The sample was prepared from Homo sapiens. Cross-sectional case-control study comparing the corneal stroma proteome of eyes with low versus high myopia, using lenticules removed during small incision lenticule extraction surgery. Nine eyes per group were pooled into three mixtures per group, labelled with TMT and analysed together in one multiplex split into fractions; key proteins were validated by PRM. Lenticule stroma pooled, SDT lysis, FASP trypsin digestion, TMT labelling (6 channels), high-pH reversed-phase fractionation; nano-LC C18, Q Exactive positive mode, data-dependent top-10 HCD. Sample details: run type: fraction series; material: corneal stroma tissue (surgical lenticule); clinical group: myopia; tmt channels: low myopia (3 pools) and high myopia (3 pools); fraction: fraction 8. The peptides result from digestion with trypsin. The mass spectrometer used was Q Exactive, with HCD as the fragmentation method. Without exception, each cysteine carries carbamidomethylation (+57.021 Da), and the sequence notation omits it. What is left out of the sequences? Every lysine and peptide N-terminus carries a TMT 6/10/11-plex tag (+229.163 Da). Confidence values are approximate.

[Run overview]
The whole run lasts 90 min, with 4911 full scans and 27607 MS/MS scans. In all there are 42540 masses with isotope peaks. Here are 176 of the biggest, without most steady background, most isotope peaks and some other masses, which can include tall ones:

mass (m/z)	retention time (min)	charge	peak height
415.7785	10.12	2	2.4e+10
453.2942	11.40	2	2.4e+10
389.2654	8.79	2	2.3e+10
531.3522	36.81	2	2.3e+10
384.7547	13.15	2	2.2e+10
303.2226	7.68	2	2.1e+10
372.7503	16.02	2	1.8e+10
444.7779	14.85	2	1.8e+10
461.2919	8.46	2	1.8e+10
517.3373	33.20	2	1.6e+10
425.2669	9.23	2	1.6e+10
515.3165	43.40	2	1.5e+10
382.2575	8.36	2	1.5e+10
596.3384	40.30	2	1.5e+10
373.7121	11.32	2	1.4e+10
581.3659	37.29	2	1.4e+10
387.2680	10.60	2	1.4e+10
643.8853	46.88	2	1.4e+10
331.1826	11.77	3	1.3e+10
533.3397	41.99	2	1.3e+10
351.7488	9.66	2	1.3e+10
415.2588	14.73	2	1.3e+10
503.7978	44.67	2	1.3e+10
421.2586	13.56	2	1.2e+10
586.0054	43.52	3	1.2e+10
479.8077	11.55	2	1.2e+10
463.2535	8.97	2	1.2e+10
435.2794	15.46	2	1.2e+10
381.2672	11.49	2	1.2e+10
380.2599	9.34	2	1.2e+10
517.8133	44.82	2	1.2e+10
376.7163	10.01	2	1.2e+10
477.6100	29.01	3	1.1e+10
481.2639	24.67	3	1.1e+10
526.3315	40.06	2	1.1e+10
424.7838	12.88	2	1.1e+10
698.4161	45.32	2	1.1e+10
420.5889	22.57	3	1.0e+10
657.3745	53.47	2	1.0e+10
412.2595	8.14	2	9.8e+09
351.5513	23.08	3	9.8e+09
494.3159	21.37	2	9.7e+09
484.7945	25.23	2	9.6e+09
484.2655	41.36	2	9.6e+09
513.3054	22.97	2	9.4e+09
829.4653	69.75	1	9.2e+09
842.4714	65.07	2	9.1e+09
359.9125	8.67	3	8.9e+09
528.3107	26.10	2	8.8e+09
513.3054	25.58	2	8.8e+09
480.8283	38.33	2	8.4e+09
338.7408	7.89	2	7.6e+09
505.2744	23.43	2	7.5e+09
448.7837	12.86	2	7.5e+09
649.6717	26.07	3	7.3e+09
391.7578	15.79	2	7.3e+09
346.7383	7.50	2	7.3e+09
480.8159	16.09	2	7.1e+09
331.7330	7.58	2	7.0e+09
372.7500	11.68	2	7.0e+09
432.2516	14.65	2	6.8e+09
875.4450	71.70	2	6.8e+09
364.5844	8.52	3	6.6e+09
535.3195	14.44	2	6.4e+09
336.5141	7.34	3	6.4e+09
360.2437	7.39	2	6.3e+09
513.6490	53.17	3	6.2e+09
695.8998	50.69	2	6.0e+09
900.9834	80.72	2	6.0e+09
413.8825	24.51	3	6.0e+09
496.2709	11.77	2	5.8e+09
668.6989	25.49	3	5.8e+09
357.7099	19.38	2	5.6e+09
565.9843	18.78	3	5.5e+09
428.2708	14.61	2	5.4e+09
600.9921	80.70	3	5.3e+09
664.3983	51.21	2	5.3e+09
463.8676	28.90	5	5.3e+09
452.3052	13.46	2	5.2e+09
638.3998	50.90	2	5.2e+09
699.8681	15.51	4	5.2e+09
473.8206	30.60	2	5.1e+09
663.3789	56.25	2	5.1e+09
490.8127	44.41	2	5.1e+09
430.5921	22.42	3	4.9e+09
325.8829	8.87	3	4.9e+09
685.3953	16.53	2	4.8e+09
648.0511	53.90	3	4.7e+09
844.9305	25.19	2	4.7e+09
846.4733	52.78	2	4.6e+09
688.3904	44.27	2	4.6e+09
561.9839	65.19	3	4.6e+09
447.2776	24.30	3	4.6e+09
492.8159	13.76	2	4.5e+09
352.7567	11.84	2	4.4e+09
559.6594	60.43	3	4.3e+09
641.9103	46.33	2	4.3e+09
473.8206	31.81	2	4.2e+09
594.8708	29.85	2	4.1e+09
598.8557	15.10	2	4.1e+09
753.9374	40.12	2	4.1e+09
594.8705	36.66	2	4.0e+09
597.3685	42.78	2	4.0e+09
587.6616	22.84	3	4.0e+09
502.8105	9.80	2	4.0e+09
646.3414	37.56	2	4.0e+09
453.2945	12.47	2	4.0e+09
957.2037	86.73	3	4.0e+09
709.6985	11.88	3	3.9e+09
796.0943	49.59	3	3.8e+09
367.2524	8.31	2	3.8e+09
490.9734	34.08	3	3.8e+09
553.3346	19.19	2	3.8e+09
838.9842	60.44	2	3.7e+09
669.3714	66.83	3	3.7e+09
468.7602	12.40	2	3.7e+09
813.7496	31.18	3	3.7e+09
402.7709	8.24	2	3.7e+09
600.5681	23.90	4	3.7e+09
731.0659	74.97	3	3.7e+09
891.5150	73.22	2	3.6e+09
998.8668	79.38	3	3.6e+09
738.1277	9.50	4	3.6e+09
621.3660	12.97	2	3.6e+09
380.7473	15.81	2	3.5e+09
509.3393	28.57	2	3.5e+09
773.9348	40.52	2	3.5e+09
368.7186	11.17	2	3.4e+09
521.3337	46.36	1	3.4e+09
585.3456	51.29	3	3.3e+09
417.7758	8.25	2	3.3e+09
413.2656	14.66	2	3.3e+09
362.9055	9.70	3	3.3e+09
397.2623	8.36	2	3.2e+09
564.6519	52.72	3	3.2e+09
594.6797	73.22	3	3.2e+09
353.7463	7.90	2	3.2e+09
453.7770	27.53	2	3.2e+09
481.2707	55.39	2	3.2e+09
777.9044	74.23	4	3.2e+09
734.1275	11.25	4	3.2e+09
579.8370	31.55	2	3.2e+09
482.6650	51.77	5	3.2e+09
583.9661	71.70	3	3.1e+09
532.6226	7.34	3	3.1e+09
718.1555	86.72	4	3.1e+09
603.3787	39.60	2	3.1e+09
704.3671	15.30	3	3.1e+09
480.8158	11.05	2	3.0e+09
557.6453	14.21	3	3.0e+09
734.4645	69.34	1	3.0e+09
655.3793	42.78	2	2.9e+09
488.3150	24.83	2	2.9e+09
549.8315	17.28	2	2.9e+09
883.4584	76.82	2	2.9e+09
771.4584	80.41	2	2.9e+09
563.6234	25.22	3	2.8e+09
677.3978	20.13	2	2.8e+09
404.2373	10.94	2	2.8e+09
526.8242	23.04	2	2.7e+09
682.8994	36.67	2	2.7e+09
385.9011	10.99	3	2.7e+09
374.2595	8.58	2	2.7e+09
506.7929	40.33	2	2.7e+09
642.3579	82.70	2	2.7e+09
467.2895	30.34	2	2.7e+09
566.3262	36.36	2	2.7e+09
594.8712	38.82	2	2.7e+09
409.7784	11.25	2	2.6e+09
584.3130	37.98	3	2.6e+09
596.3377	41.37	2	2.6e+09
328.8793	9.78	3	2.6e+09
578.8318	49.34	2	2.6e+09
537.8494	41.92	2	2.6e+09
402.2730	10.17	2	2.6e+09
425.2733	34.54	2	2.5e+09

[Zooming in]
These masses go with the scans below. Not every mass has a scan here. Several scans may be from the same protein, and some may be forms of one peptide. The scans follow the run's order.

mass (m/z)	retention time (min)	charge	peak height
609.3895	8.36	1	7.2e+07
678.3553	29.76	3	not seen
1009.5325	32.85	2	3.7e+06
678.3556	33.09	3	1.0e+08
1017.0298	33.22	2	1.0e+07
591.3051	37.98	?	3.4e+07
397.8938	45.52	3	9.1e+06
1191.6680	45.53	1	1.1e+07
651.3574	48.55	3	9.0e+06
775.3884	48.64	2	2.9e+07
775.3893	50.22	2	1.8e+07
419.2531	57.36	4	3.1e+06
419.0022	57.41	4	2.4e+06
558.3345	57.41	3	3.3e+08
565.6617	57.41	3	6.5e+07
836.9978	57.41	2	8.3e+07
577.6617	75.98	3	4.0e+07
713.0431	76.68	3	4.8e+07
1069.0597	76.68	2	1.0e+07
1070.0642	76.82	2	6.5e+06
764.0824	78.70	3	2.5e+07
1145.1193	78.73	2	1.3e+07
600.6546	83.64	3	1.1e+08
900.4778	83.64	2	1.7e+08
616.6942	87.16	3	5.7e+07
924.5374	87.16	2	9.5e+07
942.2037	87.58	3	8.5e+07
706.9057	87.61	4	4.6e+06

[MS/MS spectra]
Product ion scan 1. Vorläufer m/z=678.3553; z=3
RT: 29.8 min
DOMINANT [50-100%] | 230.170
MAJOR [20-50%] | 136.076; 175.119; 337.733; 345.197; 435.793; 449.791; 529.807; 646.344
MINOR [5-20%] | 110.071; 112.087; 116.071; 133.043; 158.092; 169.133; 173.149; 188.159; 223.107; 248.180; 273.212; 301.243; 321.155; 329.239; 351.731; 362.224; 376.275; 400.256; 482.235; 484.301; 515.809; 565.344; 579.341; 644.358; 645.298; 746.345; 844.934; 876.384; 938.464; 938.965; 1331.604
Proposed peptide: no peptide assigned

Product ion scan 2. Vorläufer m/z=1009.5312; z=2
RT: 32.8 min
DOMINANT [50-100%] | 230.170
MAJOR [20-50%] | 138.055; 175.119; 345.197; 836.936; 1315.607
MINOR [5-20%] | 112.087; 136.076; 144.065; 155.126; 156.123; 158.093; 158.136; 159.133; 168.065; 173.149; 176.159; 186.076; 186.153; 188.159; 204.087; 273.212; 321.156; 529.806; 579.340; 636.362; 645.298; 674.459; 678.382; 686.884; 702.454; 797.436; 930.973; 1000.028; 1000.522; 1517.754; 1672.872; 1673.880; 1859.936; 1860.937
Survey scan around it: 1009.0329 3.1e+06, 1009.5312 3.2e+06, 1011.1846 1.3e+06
Proposed peptide: DKPVCVNTYGSYR selected as M+1
Match confidence: 99%
Lower-ranked matches: none
Source protein: Cartilage acidic protein 1 (CRTAC1, Q9NQ79)
Peak identities: 112.087 [imm. R-17]; 136.076 [imm. Y]; 158.093 [y1-17]; 175.119 [y1]; 230.170 [cleaved tag]; 321.156 [y2-17]; 345.197 [b1]; 579.340 [b6^2]; 636.362 [b7^2]; 645.298 [y5]; 674.459 [a2]; 686.884 [b8^2]; 702.454 [b2]; 836.936 [y12^2]; 1000.028 [parent-18^2]; 1000.522 [parent-17^2]; 1315.607 [y11]; 1672.872 [y12]; 1673.880 [y12 isotope]

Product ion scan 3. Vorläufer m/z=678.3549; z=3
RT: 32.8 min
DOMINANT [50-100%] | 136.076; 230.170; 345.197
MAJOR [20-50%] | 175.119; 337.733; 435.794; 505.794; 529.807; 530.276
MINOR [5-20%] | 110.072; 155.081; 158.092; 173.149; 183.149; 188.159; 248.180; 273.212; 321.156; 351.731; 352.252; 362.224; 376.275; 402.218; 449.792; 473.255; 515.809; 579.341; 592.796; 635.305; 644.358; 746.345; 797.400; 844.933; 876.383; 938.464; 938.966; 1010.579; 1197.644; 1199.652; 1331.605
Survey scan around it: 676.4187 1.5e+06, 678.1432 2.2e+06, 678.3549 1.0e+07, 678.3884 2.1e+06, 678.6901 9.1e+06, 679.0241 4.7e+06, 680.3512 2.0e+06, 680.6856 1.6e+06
Proposed peptide: none found

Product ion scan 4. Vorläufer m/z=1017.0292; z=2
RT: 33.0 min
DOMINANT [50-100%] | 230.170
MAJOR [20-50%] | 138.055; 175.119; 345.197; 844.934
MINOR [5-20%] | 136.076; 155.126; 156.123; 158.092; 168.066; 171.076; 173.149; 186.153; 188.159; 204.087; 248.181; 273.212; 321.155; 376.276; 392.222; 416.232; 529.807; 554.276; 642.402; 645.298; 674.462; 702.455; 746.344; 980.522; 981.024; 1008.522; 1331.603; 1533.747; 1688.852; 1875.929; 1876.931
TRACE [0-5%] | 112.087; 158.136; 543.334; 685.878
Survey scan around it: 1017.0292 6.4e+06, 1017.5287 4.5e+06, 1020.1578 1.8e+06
Proposed peptide: DKP[Oxidation]VCVNTYGSYR
Match confidence: 30%
Lower-ranked matches: none
Source protein: Cartilage acidic protein 1 (CRTAC1, Q9NQ79), if the peptide is right
Peak identities: 112.087 [imm. R-17]; 136.076 [imm. Y]; 158.092 [y1-17]; 175.119 [y1]; 230.170 [cleaved tag]; 321.155 [y2-17]; 345.197 [b1]; 645.298 [y5]; 674.462 [a2]; 685.878 [b8-18^2]; 702.455 [b2]; 746.344 [y6]; 844.934 [y12^2]; 1008.522 [parent-17^2]; 1331.603 [y11]; 1688.852 [y12]

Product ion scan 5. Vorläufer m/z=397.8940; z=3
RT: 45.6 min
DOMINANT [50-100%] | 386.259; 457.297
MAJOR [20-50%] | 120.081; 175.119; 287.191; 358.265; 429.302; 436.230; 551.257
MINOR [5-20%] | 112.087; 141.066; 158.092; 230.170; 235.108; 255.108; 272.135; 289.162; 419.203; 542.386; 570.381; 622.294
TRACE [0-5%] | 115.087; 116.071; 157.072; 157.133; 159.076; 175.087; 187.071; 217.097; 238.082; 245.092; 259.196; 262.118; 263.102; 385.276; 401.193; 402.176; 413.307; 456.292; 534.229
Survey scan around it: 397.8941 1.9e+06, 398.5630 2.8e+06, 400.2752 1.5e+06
Proposed peptide: GVALADFNR
Match confidence: 99%
Lower-ranked matches: none
Source protein: Cartilage acidic protein 1 (CRTAC1, Q9NQ79)
Peak identities: 112.087 [imm. R-17]; 120.081 [imm. F]; 158.092 [y1-17]; 159.076 [AD-28 internal]; 175.119 [y1]; 187.071 [AD internal]; 230.170 [cleaved tag]; 235.108 [DF-28 internal]; 259.196 [a1]; 262.118 [FN internal]; 263.102 [DF internal]; 272.135 [y2-17]; 287.191 [b1]; 289.162 [y2]; 358.265 [a2]; 386.259 [b2]; 419.203 [y3-17]; 429.302 [a3]; 436.230 [y3]; 457.297 [b3]; 534.229 [y4-17]; 542.386 [a4]; 551.257 [y4]; 570.381 [b4]; 622.294 [y5]

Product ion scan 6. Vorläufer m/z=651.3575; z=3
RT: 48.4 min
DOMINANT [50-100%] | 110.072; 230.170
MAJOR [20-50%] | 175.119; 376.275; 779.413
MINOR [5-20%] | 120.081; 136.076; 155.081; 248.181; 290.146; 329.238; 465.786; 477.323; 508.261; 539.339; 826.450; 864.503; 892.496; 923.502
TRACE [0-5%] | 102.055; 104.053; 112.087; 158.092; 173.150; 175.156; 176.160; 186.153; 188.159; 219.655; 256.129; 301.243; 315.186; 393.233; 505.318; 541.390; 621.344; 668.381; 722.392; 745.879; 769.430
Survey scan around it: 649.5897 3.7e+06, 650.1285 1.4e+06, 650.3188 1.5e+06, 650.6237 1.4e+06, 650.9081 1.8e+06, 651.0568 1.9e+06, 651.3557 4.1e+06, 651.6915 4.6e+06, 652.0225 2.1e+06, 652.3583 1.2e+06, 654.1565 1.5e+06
Proposed peptide: YDITGLHPGTEYK
Match confidence: 99%
Lower-ranked matches: none
Source protein: Tenascin-N (TNN, Q9UQP3)
Peak identities: 102.055 [imm. E]; 110.072 [imm. H]; 136.076 [imm. Y]; 155.081 [PG internal]; 230.170 [cleaved tag]; 256.129 [PGT internal]; 376.275 [y1]; 393.233 [b1]; 508.261 [b2]; 539.339 [y2]; 621.344 [b3]; 668.381 [y3]; 722.392 [b4]; 769.430 [y4]; 779.413 [b5]; 826.450 [y5]; 864.503 [a6]; 892.496 [b6]; 923.502 [y6]

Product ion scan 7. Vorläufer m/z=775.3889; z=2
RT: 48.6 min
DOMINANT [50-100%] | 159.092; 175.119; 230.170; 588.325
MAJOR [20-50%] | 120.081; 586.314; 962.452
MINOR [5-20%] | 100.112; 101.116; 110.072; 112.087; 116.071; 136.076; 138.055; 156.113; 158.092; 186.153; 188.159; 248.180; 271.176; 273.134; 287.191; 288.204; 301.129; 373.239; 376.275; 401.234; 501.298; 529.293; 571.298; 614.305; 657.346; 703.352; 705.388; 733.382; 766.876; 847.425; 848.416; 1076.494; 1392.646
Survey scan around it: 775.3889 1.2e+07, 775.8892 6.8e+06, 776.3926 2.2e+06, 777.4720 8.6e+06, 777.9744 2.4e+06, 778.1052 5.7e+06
Proposed peptide: GNQGFNN[Deamidated]NWLR
Match confidence: 99%
Lower-ranked matches: none
Source protein: Cartilage acidic protein 1 (CRTAC1, Q9NQ79)
Peak identities: 112.087 [imm. R-17]; 120.081 [imm. F]; 158.092 [y1-17]; 159.092 [imm. W]; 175.119 [y1]; 230.170 [cleaved tag]; 271.176 [y2-17]; 273.134 [NW-28 internal]; 287.191 [b1]; 288.204 [y2]; 301.129 [NW internal]; 373.239 [a2]; 401.234 [b2]; 501.298 [a3]; 529.293 [b3]; 571.298 [y4-17]; 586.314 [b4]; 588.325 [y4]; 703.352 [y5]; 705.388 [a5]; 733.382 [b5]; 766.876 [parent-17^2]; 847.425 [b6]; 962.452 [b7]; 1076.494 [b8]

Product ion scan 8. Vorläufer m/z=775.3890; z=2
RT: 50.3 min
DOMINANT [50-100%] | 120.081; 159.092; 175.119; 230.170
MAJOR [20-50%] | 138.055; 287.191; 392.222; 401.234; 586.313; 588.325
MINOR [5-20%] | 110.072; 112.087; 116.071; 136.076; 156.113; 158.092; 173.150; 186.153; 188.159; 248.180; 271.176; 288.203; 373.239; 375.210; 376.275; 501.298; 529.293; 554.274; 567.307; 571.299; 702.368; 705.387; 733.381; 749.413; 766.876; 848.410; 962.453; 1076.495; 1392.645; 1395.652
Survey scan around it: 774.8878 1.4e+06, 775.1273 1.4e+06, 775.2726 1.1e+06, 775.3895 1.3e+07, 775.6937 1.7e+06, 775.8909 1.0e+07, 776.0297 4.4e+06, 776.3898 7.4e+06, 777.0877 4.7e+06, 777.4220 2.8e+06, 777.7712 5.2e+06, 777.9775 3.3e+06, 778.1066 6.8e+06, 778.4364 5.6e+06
Same precursor as scan 7, but 2 min later. A modification may sit on another residue here, which would move the fragments between the two sites. Shared peaks include scan 7's b3, b4, b5, b7, b8, y1, y2 and y4.
Proposed peptide: GNQGFN[Deamidated]NNWLR
Match confidence: 90%
Lower-ranked matches: GNQGFNN[Deamidated]NWLR, 5%
The site of the modification is ambiguous.
Source protein: Cartilage acidic protein 1 (CRTAC1, Q9NQ79)
Peak identities (top candidate): 112.087 [imm. R-17]; 120.081 [imm. F]; 158.092 [y1-17]; 159.092 [imm. W]; 175.119 [y1]; 230.170 [cleaved tag]; 271.176 [y2-17]; 287.191 [b1]; 288.203 [y2]; 373.239 [a2]; 401.234 [b2]; 501.298 [a3]; 529.293 [b3]; 571.299 [y4-17]; 586.313 [b4]; 588.325 [y4]; 702.368 [y5]; 705.387 [a5]; 733.381 [b5]; 766.876 [parent-17^2]; 848.410 [b6]; 962.453 [b7]; 1076.495 [b8]

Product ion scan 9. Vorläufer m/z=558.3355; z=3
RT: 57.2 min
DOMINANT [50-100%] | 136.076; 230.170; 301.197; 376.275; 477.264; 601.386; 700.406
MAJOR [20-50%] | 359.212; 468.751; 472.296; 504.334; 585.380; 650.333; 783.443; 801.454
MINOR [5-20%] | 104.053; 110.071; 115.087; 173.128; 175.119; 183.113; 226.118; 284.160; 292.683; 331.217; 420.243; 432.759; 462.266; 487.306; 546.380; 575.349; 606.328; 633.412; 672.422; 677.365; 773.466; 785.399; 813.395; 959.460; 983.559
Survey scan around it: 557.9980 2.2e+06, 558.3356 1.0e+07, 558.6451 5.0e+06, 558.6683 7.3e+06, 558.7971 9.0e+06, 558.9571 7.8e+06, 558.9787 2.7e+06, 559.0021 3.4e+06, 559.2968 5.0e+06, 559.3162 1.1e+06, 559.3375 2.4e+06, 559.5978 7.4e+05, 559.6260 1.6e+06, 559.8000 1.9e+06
Proposed peptide: ELLDTVTAPQK
Match confidence: 99%
Lower-ranked matches: none
Source protein: Pigment epithelium-derived factor (SERPINF1, P36955)
Peak identities: 226.118 [PQ internal]; 230.170 [cleaved tag]; 292.683 [y3-17^2]; 301.197 [y3^2]; 331.217 [a1]; 359.212 [b1]; 376.275 [y1]; 472.296 [b2]; 504.334 [y2]; 585.380 [b3]; 601.386 [y3]; 672.422 [y4]; 700.406 [b4]; 773.466 [y5]; 783.443 [b5-18]; 801.454 [b5]; 983.559 [b7-18]

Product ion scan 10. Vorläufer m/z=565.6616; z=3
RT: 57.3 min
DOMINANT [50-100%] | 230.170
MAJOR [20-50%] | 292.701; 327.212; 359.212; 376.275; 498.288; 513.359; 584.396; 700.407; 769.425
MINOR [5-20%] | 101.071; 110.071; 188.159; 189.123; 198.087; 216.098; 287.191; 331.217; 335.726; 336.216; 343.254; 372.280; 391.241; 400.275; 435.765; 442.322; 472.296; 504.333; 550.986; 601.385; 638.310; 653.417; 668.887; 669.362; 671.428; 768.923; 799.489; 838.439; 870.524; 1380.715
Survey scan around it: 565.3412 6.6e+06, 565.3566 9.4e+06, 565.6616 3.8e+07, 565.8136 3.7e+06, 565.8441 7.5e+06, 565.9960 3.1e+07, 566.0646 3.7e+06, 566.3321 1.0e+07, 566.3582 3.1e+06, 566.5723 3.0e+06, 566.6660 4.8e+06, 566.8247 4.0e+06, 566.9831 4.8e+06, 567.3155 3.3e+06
Proposed peptide: unidentified

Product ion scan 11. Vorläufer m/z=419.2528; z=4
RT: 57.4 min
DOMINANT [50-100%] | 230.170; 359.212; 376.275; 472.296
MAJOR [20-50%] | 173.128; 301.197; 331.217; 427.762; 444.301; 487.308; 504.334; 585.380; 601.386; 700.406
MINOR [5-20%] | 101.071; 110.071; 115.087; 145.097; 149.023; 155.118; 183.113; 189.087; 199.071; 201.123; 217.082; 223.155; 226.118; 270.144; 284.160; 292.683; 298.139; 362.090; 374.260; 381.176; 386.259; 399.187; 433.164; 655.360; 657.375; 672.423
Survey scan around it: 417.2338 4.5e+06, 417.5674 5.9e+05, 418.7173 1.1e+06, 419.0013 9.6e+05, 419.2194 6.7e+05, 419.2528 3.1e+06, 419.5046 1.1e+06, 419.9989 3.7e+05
Proposed peptide: ELLDTVTAPQK selected as M+1
Match confidence: 99%
Lower-ranked matches: none
Source protein: Pigment epithelium-derived factor (SERPINF1, P36955)
Peak identities: 101.071 [imm. Q]; 173.128 [TV-28 internal]; 183.113 [TV-18 internal]; 189.087 [DT-28 internal]; 199.071 [DT-18 internal]; 201.123 [TV internal]; 217.082 [DT internal]; 226.118 [PQ internal]; 230.170 [cleaved tag]; 270.144 [TAP internal]; 292.683 [y3-17^2]; 301.197 [y3^2]; 331.217 [a1]; 359.212 [b1]; 376.275 [y1]; 444.301 [a2]; 472.296 [b2]; 487.308 [y2-17]; 504.334 [y2]; 585.380 [b3]; 601.386 [y3]; 672.423 [y4]; 700.406 [b4]

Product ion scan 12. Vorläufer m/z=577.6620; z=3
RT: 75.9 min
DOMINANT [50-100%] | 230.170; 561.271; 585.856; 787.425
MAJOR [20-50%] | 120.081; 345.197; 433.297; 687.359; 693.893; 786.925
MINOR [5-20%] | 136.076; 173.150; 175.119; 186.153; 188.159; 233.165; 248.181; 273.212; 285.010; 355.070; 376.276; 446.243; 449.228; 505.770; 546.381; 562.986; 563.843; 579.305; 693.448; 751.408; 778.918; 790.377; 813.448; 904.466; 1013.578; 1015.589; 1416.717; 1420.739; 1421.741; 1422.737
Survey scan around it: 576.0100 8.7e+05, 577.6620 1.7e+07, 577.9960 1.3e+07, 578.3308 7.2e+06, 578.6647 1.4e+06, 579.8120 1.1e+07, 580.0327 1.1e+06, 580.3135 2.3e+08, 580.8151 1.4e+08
Proposed peptide: none found

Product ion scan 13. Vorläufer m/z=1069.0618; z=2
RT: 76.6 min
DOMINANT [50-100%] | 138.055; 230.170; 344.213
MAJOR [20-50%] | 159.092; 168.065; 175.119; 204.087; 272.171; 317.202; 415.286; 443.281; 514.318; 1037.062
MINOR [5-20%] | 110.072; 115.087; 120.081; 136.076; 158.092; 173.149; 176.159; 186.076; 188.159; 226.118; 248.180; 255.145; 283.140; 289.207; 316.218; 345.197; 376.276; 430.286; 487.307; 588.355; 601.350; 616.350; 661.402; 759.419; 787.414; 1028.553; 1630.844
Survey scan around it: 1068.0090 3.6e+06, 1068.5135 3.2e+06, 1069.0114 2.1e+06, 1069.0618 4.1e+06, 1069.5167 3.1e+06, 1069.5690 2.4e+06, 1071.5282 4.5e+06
Proposed peptide: NVASGEM[Oxidation]NSVLEILYPR
Match confidence: 99%
Lower-ranked matches: none
Source protein: Cartilage acidic protein 1 (CRTAC1, Q9NQ79)
Peak identities: 136.076 [imm. Y]; 158.092 [y1-17]; 175.119 [y1]; 230.170 [cleaved tag]; 255.145 [y2-17]; 272.171 [y2]; 316.218 [a1]; 344.213 [b1]; 415.286 [a2]; 443.281 [b2]; 514.318 [b3]; 601.350 [b4]; 661.402 [y5]; 759.419 [a6]; 787.414 [b6]; 1037.062 [parent-64^2]; 1630.844 [y15-64]

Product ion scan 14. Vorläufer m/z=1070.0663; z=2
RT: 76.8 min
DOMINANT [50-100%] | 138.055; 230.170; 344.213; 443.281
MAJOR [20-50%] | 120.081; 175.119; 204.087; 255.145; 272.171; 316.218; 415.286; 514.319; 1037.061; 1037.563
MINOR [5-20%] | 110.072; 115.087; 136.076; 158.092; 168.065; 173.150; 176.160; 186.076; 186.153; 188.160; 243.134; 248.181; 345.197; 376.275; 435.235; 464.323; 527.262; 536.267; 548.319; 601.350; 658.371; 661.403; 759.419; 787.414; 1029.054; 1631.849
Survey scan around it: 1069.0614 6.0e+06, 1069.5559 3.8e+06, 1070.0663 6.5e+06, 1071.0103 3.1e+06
Proposed peptide: NVASGEM[Oxidation]NSVLEILYPR selected as M+2
Match confidence: 99%
Lower-ranked matches: none
Source protein: Cartilage acidic protein 1 (CRTAC1, Q9NQ79)
Peak identities: 136.076 [imm. Y]; 158.092 [y1-17]; 175.119 [y1]; 230.170 [cleaved tag]; 243.134 [LE internal]; 255.145 [y2-17]; 272.171 [y2]; 316.218 [a1]; 344.213 [b1]; 415.286 [a2]; 435.235 [y3]; 443.281 [b2]; 514.319 [b3]; 548.319 [y4]; 601.350 [b4]; 658.371 [b5]; 661.403 [y5]; 759.419 [a6]; 787.414 [b6]; 1037.061 [parent-64^2]; 1037.563 [parent-64^2 isotope]

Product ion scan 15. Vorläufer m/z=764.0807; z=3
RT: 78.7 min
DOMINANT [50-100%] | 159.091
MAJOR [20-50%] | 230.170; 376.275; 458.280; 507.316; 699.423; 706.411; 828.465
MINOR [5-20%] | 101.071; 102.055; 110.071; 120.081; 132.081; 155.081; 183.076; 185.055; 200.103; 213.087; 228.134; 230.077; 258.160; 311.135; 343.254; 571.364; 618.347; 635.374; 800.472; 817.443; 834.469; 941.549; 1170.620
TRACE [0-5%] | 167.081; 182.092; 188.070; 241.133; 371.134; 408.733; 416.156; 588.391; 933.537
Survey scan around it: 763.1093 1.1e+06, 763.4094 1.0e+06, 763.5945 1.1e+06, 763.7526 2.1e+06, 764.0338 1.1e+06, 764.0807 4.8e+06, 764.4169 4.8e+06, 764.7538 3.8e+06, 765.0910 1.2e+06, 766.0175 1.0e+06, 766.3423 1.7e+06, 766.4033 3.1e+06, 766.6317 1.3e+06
Proposed peptide: LDLQEIN[Deamidated]NWVQAQMK selected as M+1
Match confidence: 90%
Lower-ranked matches: none
Source protein: Pigment epithelium-derived factor (SERPINF1, P36955)
Peak identities: 101.071 [imm. Q]; 102.055 [imm. E]; 159.091 [imm. W]; 200.103 [QA internal]; 228.134 [VQ internal]; 230.077 [N[Deamidated]N internal]; 230.170 [cleaved tag]; 343.254 [b1]; 376.275 [y1]; 416.156 [N[Deamidated]NW internal]; 458.280 [b2]; 507.316 [y2]; 571.364 [b3]; 618.347 [y3-17]; 635.374 [y3]; 699.423 [b4]; 706.411 [y4]; 800.472 [a5]; 817.443 [y5-17]; 828.465 [b5]; 834.469 [y5]; 933.537 [y6]; 941.549 [b6]; 1170.620 [b8]

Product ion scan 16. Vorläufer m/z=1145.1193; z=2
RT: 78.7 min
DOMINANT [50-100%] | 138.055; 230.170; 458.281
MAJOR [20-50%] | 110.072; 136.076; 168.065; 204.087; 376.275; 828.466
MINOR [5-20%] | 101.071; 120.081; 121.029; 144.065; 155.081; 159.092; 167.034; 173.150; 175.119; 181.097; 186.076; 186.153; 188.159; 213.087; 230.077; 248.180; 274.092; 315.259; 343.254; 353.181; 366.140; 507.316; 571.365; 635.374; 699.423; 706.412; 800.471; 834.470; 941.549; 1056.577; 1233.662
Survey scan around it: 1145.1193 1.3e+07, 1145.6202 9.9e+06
Proposed peptide: LDLQEIN[Deamidated]NWVQAQMK
Match confidence: 99%
Lower-ranked matches: none
Source protein: Pigment epithelium-derived factor (SERPINF1, P36955)
Peak identities: 101.071 [imm. Q]; 159.092 [imm. W]; 230.170 [cleaved tag]; 315.259 [a1]; 343.254 [b1]; 376.275 [y1]; 458.281 [b2]; 507.316 [y2]; 571.365 [b3]; 635.374 [y3]; 699.423 [b4]; 706.412 [y4]; 800.471 [a5]; 828.466 [b5]; 834.470 [y5]; 941.549 [b6]; 1056.577 [b7]; 1233.662 [y8]

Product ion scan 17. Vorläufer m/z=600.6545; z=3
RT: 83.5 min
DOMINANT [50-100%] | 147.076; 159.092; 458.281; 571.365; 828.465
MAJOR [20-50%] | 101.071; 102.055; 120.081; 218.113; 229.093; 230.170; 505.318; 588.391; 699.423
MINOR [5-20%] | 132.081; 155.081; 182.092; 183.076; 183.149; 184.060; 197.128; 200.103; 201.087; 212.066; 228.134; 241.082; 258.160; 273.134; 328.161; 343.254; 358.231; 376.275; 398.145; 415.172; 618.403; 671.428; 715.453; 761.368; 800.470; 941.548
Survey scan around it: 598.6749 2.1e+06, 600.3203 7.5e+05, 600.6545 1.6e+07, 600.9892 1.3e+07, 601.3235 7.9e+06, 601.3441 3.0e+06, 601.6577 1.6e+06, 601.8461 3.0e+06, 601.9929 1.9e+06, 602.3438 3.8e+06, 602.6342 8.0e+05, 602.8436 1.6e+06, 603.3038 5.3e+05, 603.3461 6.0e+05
Against scan 16, this peptide measures about 489.28 Da lighter. Shared peaks include that scan's b1, b2, b3, b4, b5 and b6.
Proposed peptide: LDLQEINNWVQAQ
Match confidence: 99%
Lower-ranked matches: none
Source protein: Pigment epithelium-derived factor (SERPINF1, P36955)
Peak identities: 101.071 [imm. Q]; 102.055 [imm. E]; 147.076 [y1]; 159.092 [imm. W]; 200.103 [y2-18]; 201.087 [y2-17]; 218.113 [y2]; 228.134 [IN internal]; 229.093 [NN internal]; 230.170 [cleaved tag]; 328.161 [y3-18]; 343.254 [b1]; 415.172 [NNW internal]; 458.281 [b2]; 571.365 [b3]; 671.428 [a4]; 699.423 [b4]; 800.470 [a5]; 828.465 [b5]; 941.548 [b6]

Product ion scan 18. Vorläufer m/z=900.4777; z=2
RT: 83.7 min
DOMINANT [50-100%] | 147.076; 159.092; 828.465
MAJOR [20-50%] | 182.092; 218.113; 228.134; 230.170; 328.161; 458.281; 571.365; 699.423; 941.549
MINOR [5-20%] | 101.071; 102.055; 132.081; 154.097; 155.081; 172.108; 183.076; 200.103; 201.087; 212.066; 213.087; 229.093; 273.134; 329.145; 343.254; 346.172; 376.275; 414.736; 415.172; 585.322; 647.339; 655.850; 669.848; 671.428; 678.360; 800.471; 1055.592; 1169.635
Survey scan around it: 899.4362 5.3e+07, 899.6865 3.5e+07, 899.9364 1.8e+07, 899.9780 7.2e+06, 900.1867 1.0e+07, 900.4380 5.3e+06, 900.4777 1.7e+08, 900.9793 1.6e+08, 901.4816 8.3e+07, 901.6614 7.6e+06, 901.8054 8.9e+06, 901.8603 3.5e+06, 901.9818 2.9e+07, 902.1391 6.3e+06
Same neutral mass as scan 17, at another charge and at about the same time. Recurring here: that scan's b1, b2, b3, b4, b5, b6, y1 and y2.
Proposed peptide: LDLQEINNWVQAQ
Match confidence: 99%
Lower-ranked matches: none
Source protein: Pigment epithelium-derived factor (SERPINF1, P36955)
Peak identities: 101.071 [imm. Q]; 102.055 [imm. E]; 147.076 [y1]; 159.092 [imm. W]; 200.103 [y2-18]; 201.087 [y2-17]; 218.113 [y2]; 228.134 [IN internal]; 229.093 [NN internal]; 230.170 [cleaved tag]; 328.161 [y3-18]; 329.145 [y3-17]; 343.254 [b1]; 346.172 [y3]; 415.172 [NNW internal]; 458.281 [b2]; 571.365 [b3]; 671.428 [a4]; 699.423 [b4]; 800.471 [a5]; 828.465 [b5]; 941.549 [b6]; 1055.592 [b7]; 1169.635 [b8]

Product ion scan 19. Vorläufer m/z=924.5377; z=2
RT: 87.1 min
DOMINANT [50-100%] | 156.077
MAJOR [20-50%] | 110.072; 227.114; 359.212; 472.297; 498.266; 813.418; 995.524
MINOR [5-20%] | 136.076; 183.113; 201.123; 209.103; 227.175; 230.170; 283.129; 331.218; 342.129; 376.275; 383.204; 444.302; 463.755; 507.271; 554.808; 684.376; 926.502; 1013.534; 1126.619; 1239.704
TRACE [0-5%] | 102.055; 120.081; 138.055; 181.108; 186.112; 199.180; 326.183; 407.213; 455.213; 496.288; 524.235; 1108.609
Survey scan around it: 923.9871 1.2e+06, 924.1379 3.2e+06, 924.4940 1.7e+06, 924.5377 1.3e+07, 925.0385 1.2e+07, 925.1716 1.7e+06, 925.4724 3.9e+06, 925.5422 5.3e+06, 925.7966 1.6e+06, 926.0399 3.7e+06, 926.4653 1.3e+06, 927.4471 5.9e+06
Proposed peptide: EIPDEISILLLGVAH
Match confidence: 99%
Lower-ranked matches: none
Source protein: Pigment epithelium-derived factor (SERPINF1, P36955)
Peak identities: 102.055 [imm. E]; 110.072 [imm. H]; 156.077 [y1]; 183.113 [IS-18 internal]; 199.180 [IL-28 internal]; 201.123 [IS internal]; 209.103 [y2-18]; 227.114 [y2]; 227.175 [IL internal]; 230.170 [cleaved tag]; 326.183 [y3]; 331.218 [a1]; 342.129 [PDE internal]; 359.212 [b1]; 383.204 [y4]; 444.302 [a2]; 455.213 [IPDE internal]; 472.297 [b2]; 496.288 [y5]; 684.376 [b4]; 813.418 [b5]; 926.502 [b6]; 995.524 [b7-18]; 1013.534 [b7]; 1108.609 [b8-18]; 1126.619 [b8]; 1239.704 [b9]

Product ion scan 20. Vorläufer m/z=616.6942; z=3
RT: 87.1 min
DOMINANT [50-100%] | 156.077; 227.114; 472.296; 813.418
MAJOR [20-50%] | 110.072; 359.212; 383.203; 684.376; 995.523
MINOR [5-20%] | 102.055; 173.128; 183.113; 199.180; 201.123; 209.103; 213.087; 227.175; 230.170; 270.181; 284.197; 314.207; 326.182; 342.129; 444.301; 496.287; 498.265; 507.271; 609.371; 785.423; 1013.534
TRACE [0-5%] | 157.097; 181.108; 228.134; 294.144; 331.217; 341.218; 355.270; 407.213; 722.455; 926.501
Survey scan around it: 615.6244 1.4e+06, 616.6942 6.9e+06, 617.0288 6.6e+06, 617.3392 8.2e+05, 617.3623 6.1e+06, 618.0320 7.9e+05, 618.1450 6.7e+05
The same neutral mass as scan 19, in a different charge state and at about the same time. Shared peaks include scan 19's b5, b6, b7, y1, y2, y3, y4 and y5.
Proposed peptide: EIPDEISILLLGVAH
Match confidence: 99%
Lower-ranked matches: none
Source protein: Pigment epithelium-derived factor (SERPINF1, P36955)
Peak identities: 102.055 [imm. E]; 110.072 [imm. H]; 156.077 [y1]; 157.097 [GV internal]; 173.128 [IS-28 internal]; 183.113 [IS-18 internal]; 199.180 [IL-28 internal]; 201.123 [IS internal]; 209.103 [y2-18]; 213.087 [PD internal]; 227.114 [y2]; 227.175 [IL internal]; 228.134 [GVA internal]; 230.170 [cleaved tag]; 270.181 [LGV internal]; 284.197 [LLG internal]; 314.207 [ISI internal]; 326.182 [y3]; 331.217 [a1]; 341.218 [LGVA internal]; 342.129 [PDE internal]; 359.212 [b1]; 383.203 [y4]; 444.301 [a2]; 472.296 [b2]; 496.287 [y5]; 609.371 [y6]; 684.376 [b4]; 722.455 [y7]; 785.423 [a5]; 813.418 [b5]; 926.501 [b6]; 995.523 [b7-18]; 1013.534 [b7]

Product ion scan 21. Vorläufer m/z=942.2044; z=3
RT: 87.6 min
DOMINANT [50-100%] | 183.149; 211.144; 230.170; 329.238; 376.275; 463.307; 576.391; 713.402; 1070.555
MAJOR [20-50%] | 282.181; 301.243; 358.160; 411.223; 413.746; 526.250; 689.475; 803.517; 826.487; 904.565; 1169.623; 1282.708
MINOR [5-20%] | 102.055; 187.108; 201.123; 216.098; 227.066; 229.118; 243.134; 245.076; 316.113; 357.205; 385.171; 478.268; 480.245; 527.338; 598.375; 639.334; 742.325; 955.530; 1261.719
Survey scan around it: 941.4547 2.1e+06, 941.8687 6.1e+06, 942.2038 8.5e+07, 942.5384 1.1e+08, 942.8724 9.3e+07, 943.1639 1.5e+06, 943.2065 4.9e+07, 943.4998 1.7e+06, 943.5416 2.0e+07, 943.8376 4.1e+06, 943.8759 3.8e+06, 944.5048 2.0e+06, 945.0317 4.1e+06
Proposed peptide: VPTADLEDVLPLAEDITNILSK
Match confidence: 99%
Lower-ranked matches: none
Source protein: Vitamin D-binding protein (GC, P02774)
Peak identities: 102.055 [imm. E]; 183.149 [LP-28 internal]; 201.123 [LS internal]; 211.144 [LP internal]; 216.098 [TN internal]; 227.066 [ED-18 internal]; 229.118 [DL internal]; 230.170 [cleaved tag]; 243.134 [LE internal]; 245.076 [ED internal]; 282.181 [PLA internal]; 301.243 [a1]; 316.113 [AED internal]; 329.238 [b1]; 358.160 [DLE internal]; 376.275 [y1]; 385.171 [PTAD internal]; 411.223 [PLAE internal]; 463.307 [y2]; 526.250 [PLAED internal]; 527.338 [b3]; 576.391 [y3]; 598.375 [b4]; 639.334 [PLAEDI internal]; 689.475 [y4]; 713.402 [b5]; 803.517 [y5]; 826.487 [b6]; 904.565 [y6]; 955.530 [b7]; 1070.555 [b8]; 1169.623 [b9]; 1261.719 [y9]; 1282.708 [b10]

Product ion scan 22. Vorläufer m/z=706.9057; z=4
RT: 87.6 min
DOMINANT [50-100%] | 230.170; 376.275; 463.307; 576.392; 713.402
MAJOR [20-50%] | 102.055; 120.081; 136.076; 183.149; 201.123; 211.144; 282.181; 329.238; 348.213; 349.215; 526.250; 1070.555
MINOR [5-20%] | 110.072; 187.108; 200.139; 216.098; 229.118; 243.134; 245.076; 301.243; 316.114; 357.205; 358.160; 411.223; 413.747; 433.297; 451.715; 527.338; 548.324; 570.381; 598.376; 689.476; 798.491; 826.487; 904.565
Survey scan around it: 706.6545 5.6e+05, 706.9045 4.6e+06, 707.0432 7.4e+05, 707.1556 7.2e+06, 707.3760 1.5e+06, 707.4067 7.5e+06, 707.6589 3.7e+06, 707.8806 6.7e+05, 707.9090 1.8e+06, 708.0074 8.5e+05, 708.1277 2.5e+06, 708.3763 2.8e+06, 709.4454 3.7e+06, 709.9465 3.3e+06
The same neutral mass as scan 21, at another charge and at about the same time. Shared peaks include scan 21's b5, b6, b8, y1, y2, y3, y4 and y6.
Proposed peptide: VPTADLEDVLPLAEDITNILSK
Match confidence: 99%
Lower-ranked matches: none
Source protein: Vitamin D-binding protein (GC, P02774)
Peak identities: 102.055 [imm. E]; 183.149 [LP-28 internal]; 201.123 [LS internal]; 211.144 [LP internal]; 216.098 [TN internal]; 229.118 [DL internal]; 230.170 [cleaved tag]; 243.134 [LE internal]; 245.076 [ED internal]; 282.181 [PLA internal]; 301.243 [a1]; 316.114 [AED internal]; 329.238 [b1]; 358.160 [DLE internal]; 376.275 [y1]; 411.223 [PLAE internal]; 463.307 [y2]; 526.250 [PLAED internal]; 527.338 [b3]; 570.381 [a4]; 576.392 [y3]; 598.376 [b4]; 689.476 [y4]; 713.402 [b5]; 798.491 [a6]; 826.487 [b6]; 904.565 [y6]; 1070.555 [b8]

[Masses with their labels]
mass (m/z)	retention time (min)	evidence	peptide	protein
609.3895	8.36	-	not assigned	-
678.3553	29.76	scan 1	not assigned	-
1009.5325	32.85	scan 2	DKPVCVNTYGSYR selected as M+1	CRTAC1
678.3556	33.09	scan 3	not assigned	-
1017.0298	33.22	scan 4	DKP[Oxidation]VCVNTYGSYR (only a guess)	CRTAC1, if the peptide is right
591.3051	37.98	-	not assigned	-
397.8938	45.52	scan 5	GVALADFNR	CRTAC1
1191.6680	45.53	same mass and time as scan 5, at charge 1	GVALADFNR	CRTAC1
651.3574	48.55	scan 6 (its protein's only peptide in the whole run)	YDITGLHPGTEYK	TNN (rests on one peptide)
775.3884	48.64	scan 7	GNQGFNN[Deamidated]NWLR	CRTAC1
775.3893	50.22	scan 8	GNQGFN[Deamidated]NNWLR (site uncertain)	CRTAC1
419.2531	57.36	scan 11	ELLDTVTAPQK selected as M+1	SERPINF1
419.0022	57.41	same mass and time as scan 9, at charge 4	ELLDTVTAPQK	SERPINF1
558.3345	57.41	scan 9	ELLDTVTAPQK	SERPINF1
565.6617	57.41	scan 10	not assigned	-
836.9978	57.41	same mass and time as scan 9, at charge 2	ELLDTVTAPQK	SERPINF1
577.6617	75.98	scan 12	not assigned	-
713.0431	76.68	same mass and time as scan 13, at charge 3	NVASGEM[Oxidation]NSVLEILYPR	CRTAC1
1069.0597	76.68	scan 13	NVASGEM[Oxidation]NSVLEILYPR	CRTAC1
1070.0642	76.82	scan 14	NVASGEM[Oxidation]NSVLEILYPR selected as M+2	CRTAC1
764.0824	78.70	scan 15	LDLQEIN[Deamidated]NWVQAQMK selected as M+1	SERPINF1
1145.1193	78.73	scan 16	LDLQEIN[Deamidated]NWVQAQMK	SERPINF1
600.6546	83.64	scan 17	LDLQEINNWVQAQ	SERPINF1
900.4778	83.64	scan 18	LDLQEINNWVQAQ	SERPINF1
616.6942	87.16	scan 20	EIPDEISILLLGVAH	SERPINF1
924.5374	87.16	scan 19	EIPDEISILLLGVAH	SERPINF1
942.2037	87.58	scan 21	VPTADLEDVLPLAEDITNILSK	GC
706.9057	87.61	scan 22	VPTADLEDVLPLAEDITNILSK	GC

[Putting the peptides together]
- Scans 2, 5, 7, 8, 13 and 14: 4 peptides of Cartilage acidic protein 1 (CRTAC1, Q9NQ79). These scans cover residues 294-302, 437-447, 516-532 and 573-585 of its 661 residues. Scan 4 may belong here too.
- Scans 9, 11, 15, 16, 17, 18, 19 and 20: 4 peptides of Pigment epithelium-derived factor (SERPINF1, P36955). These scans cover residues 124-134, 175-189 and 198-212 of its 418 residues.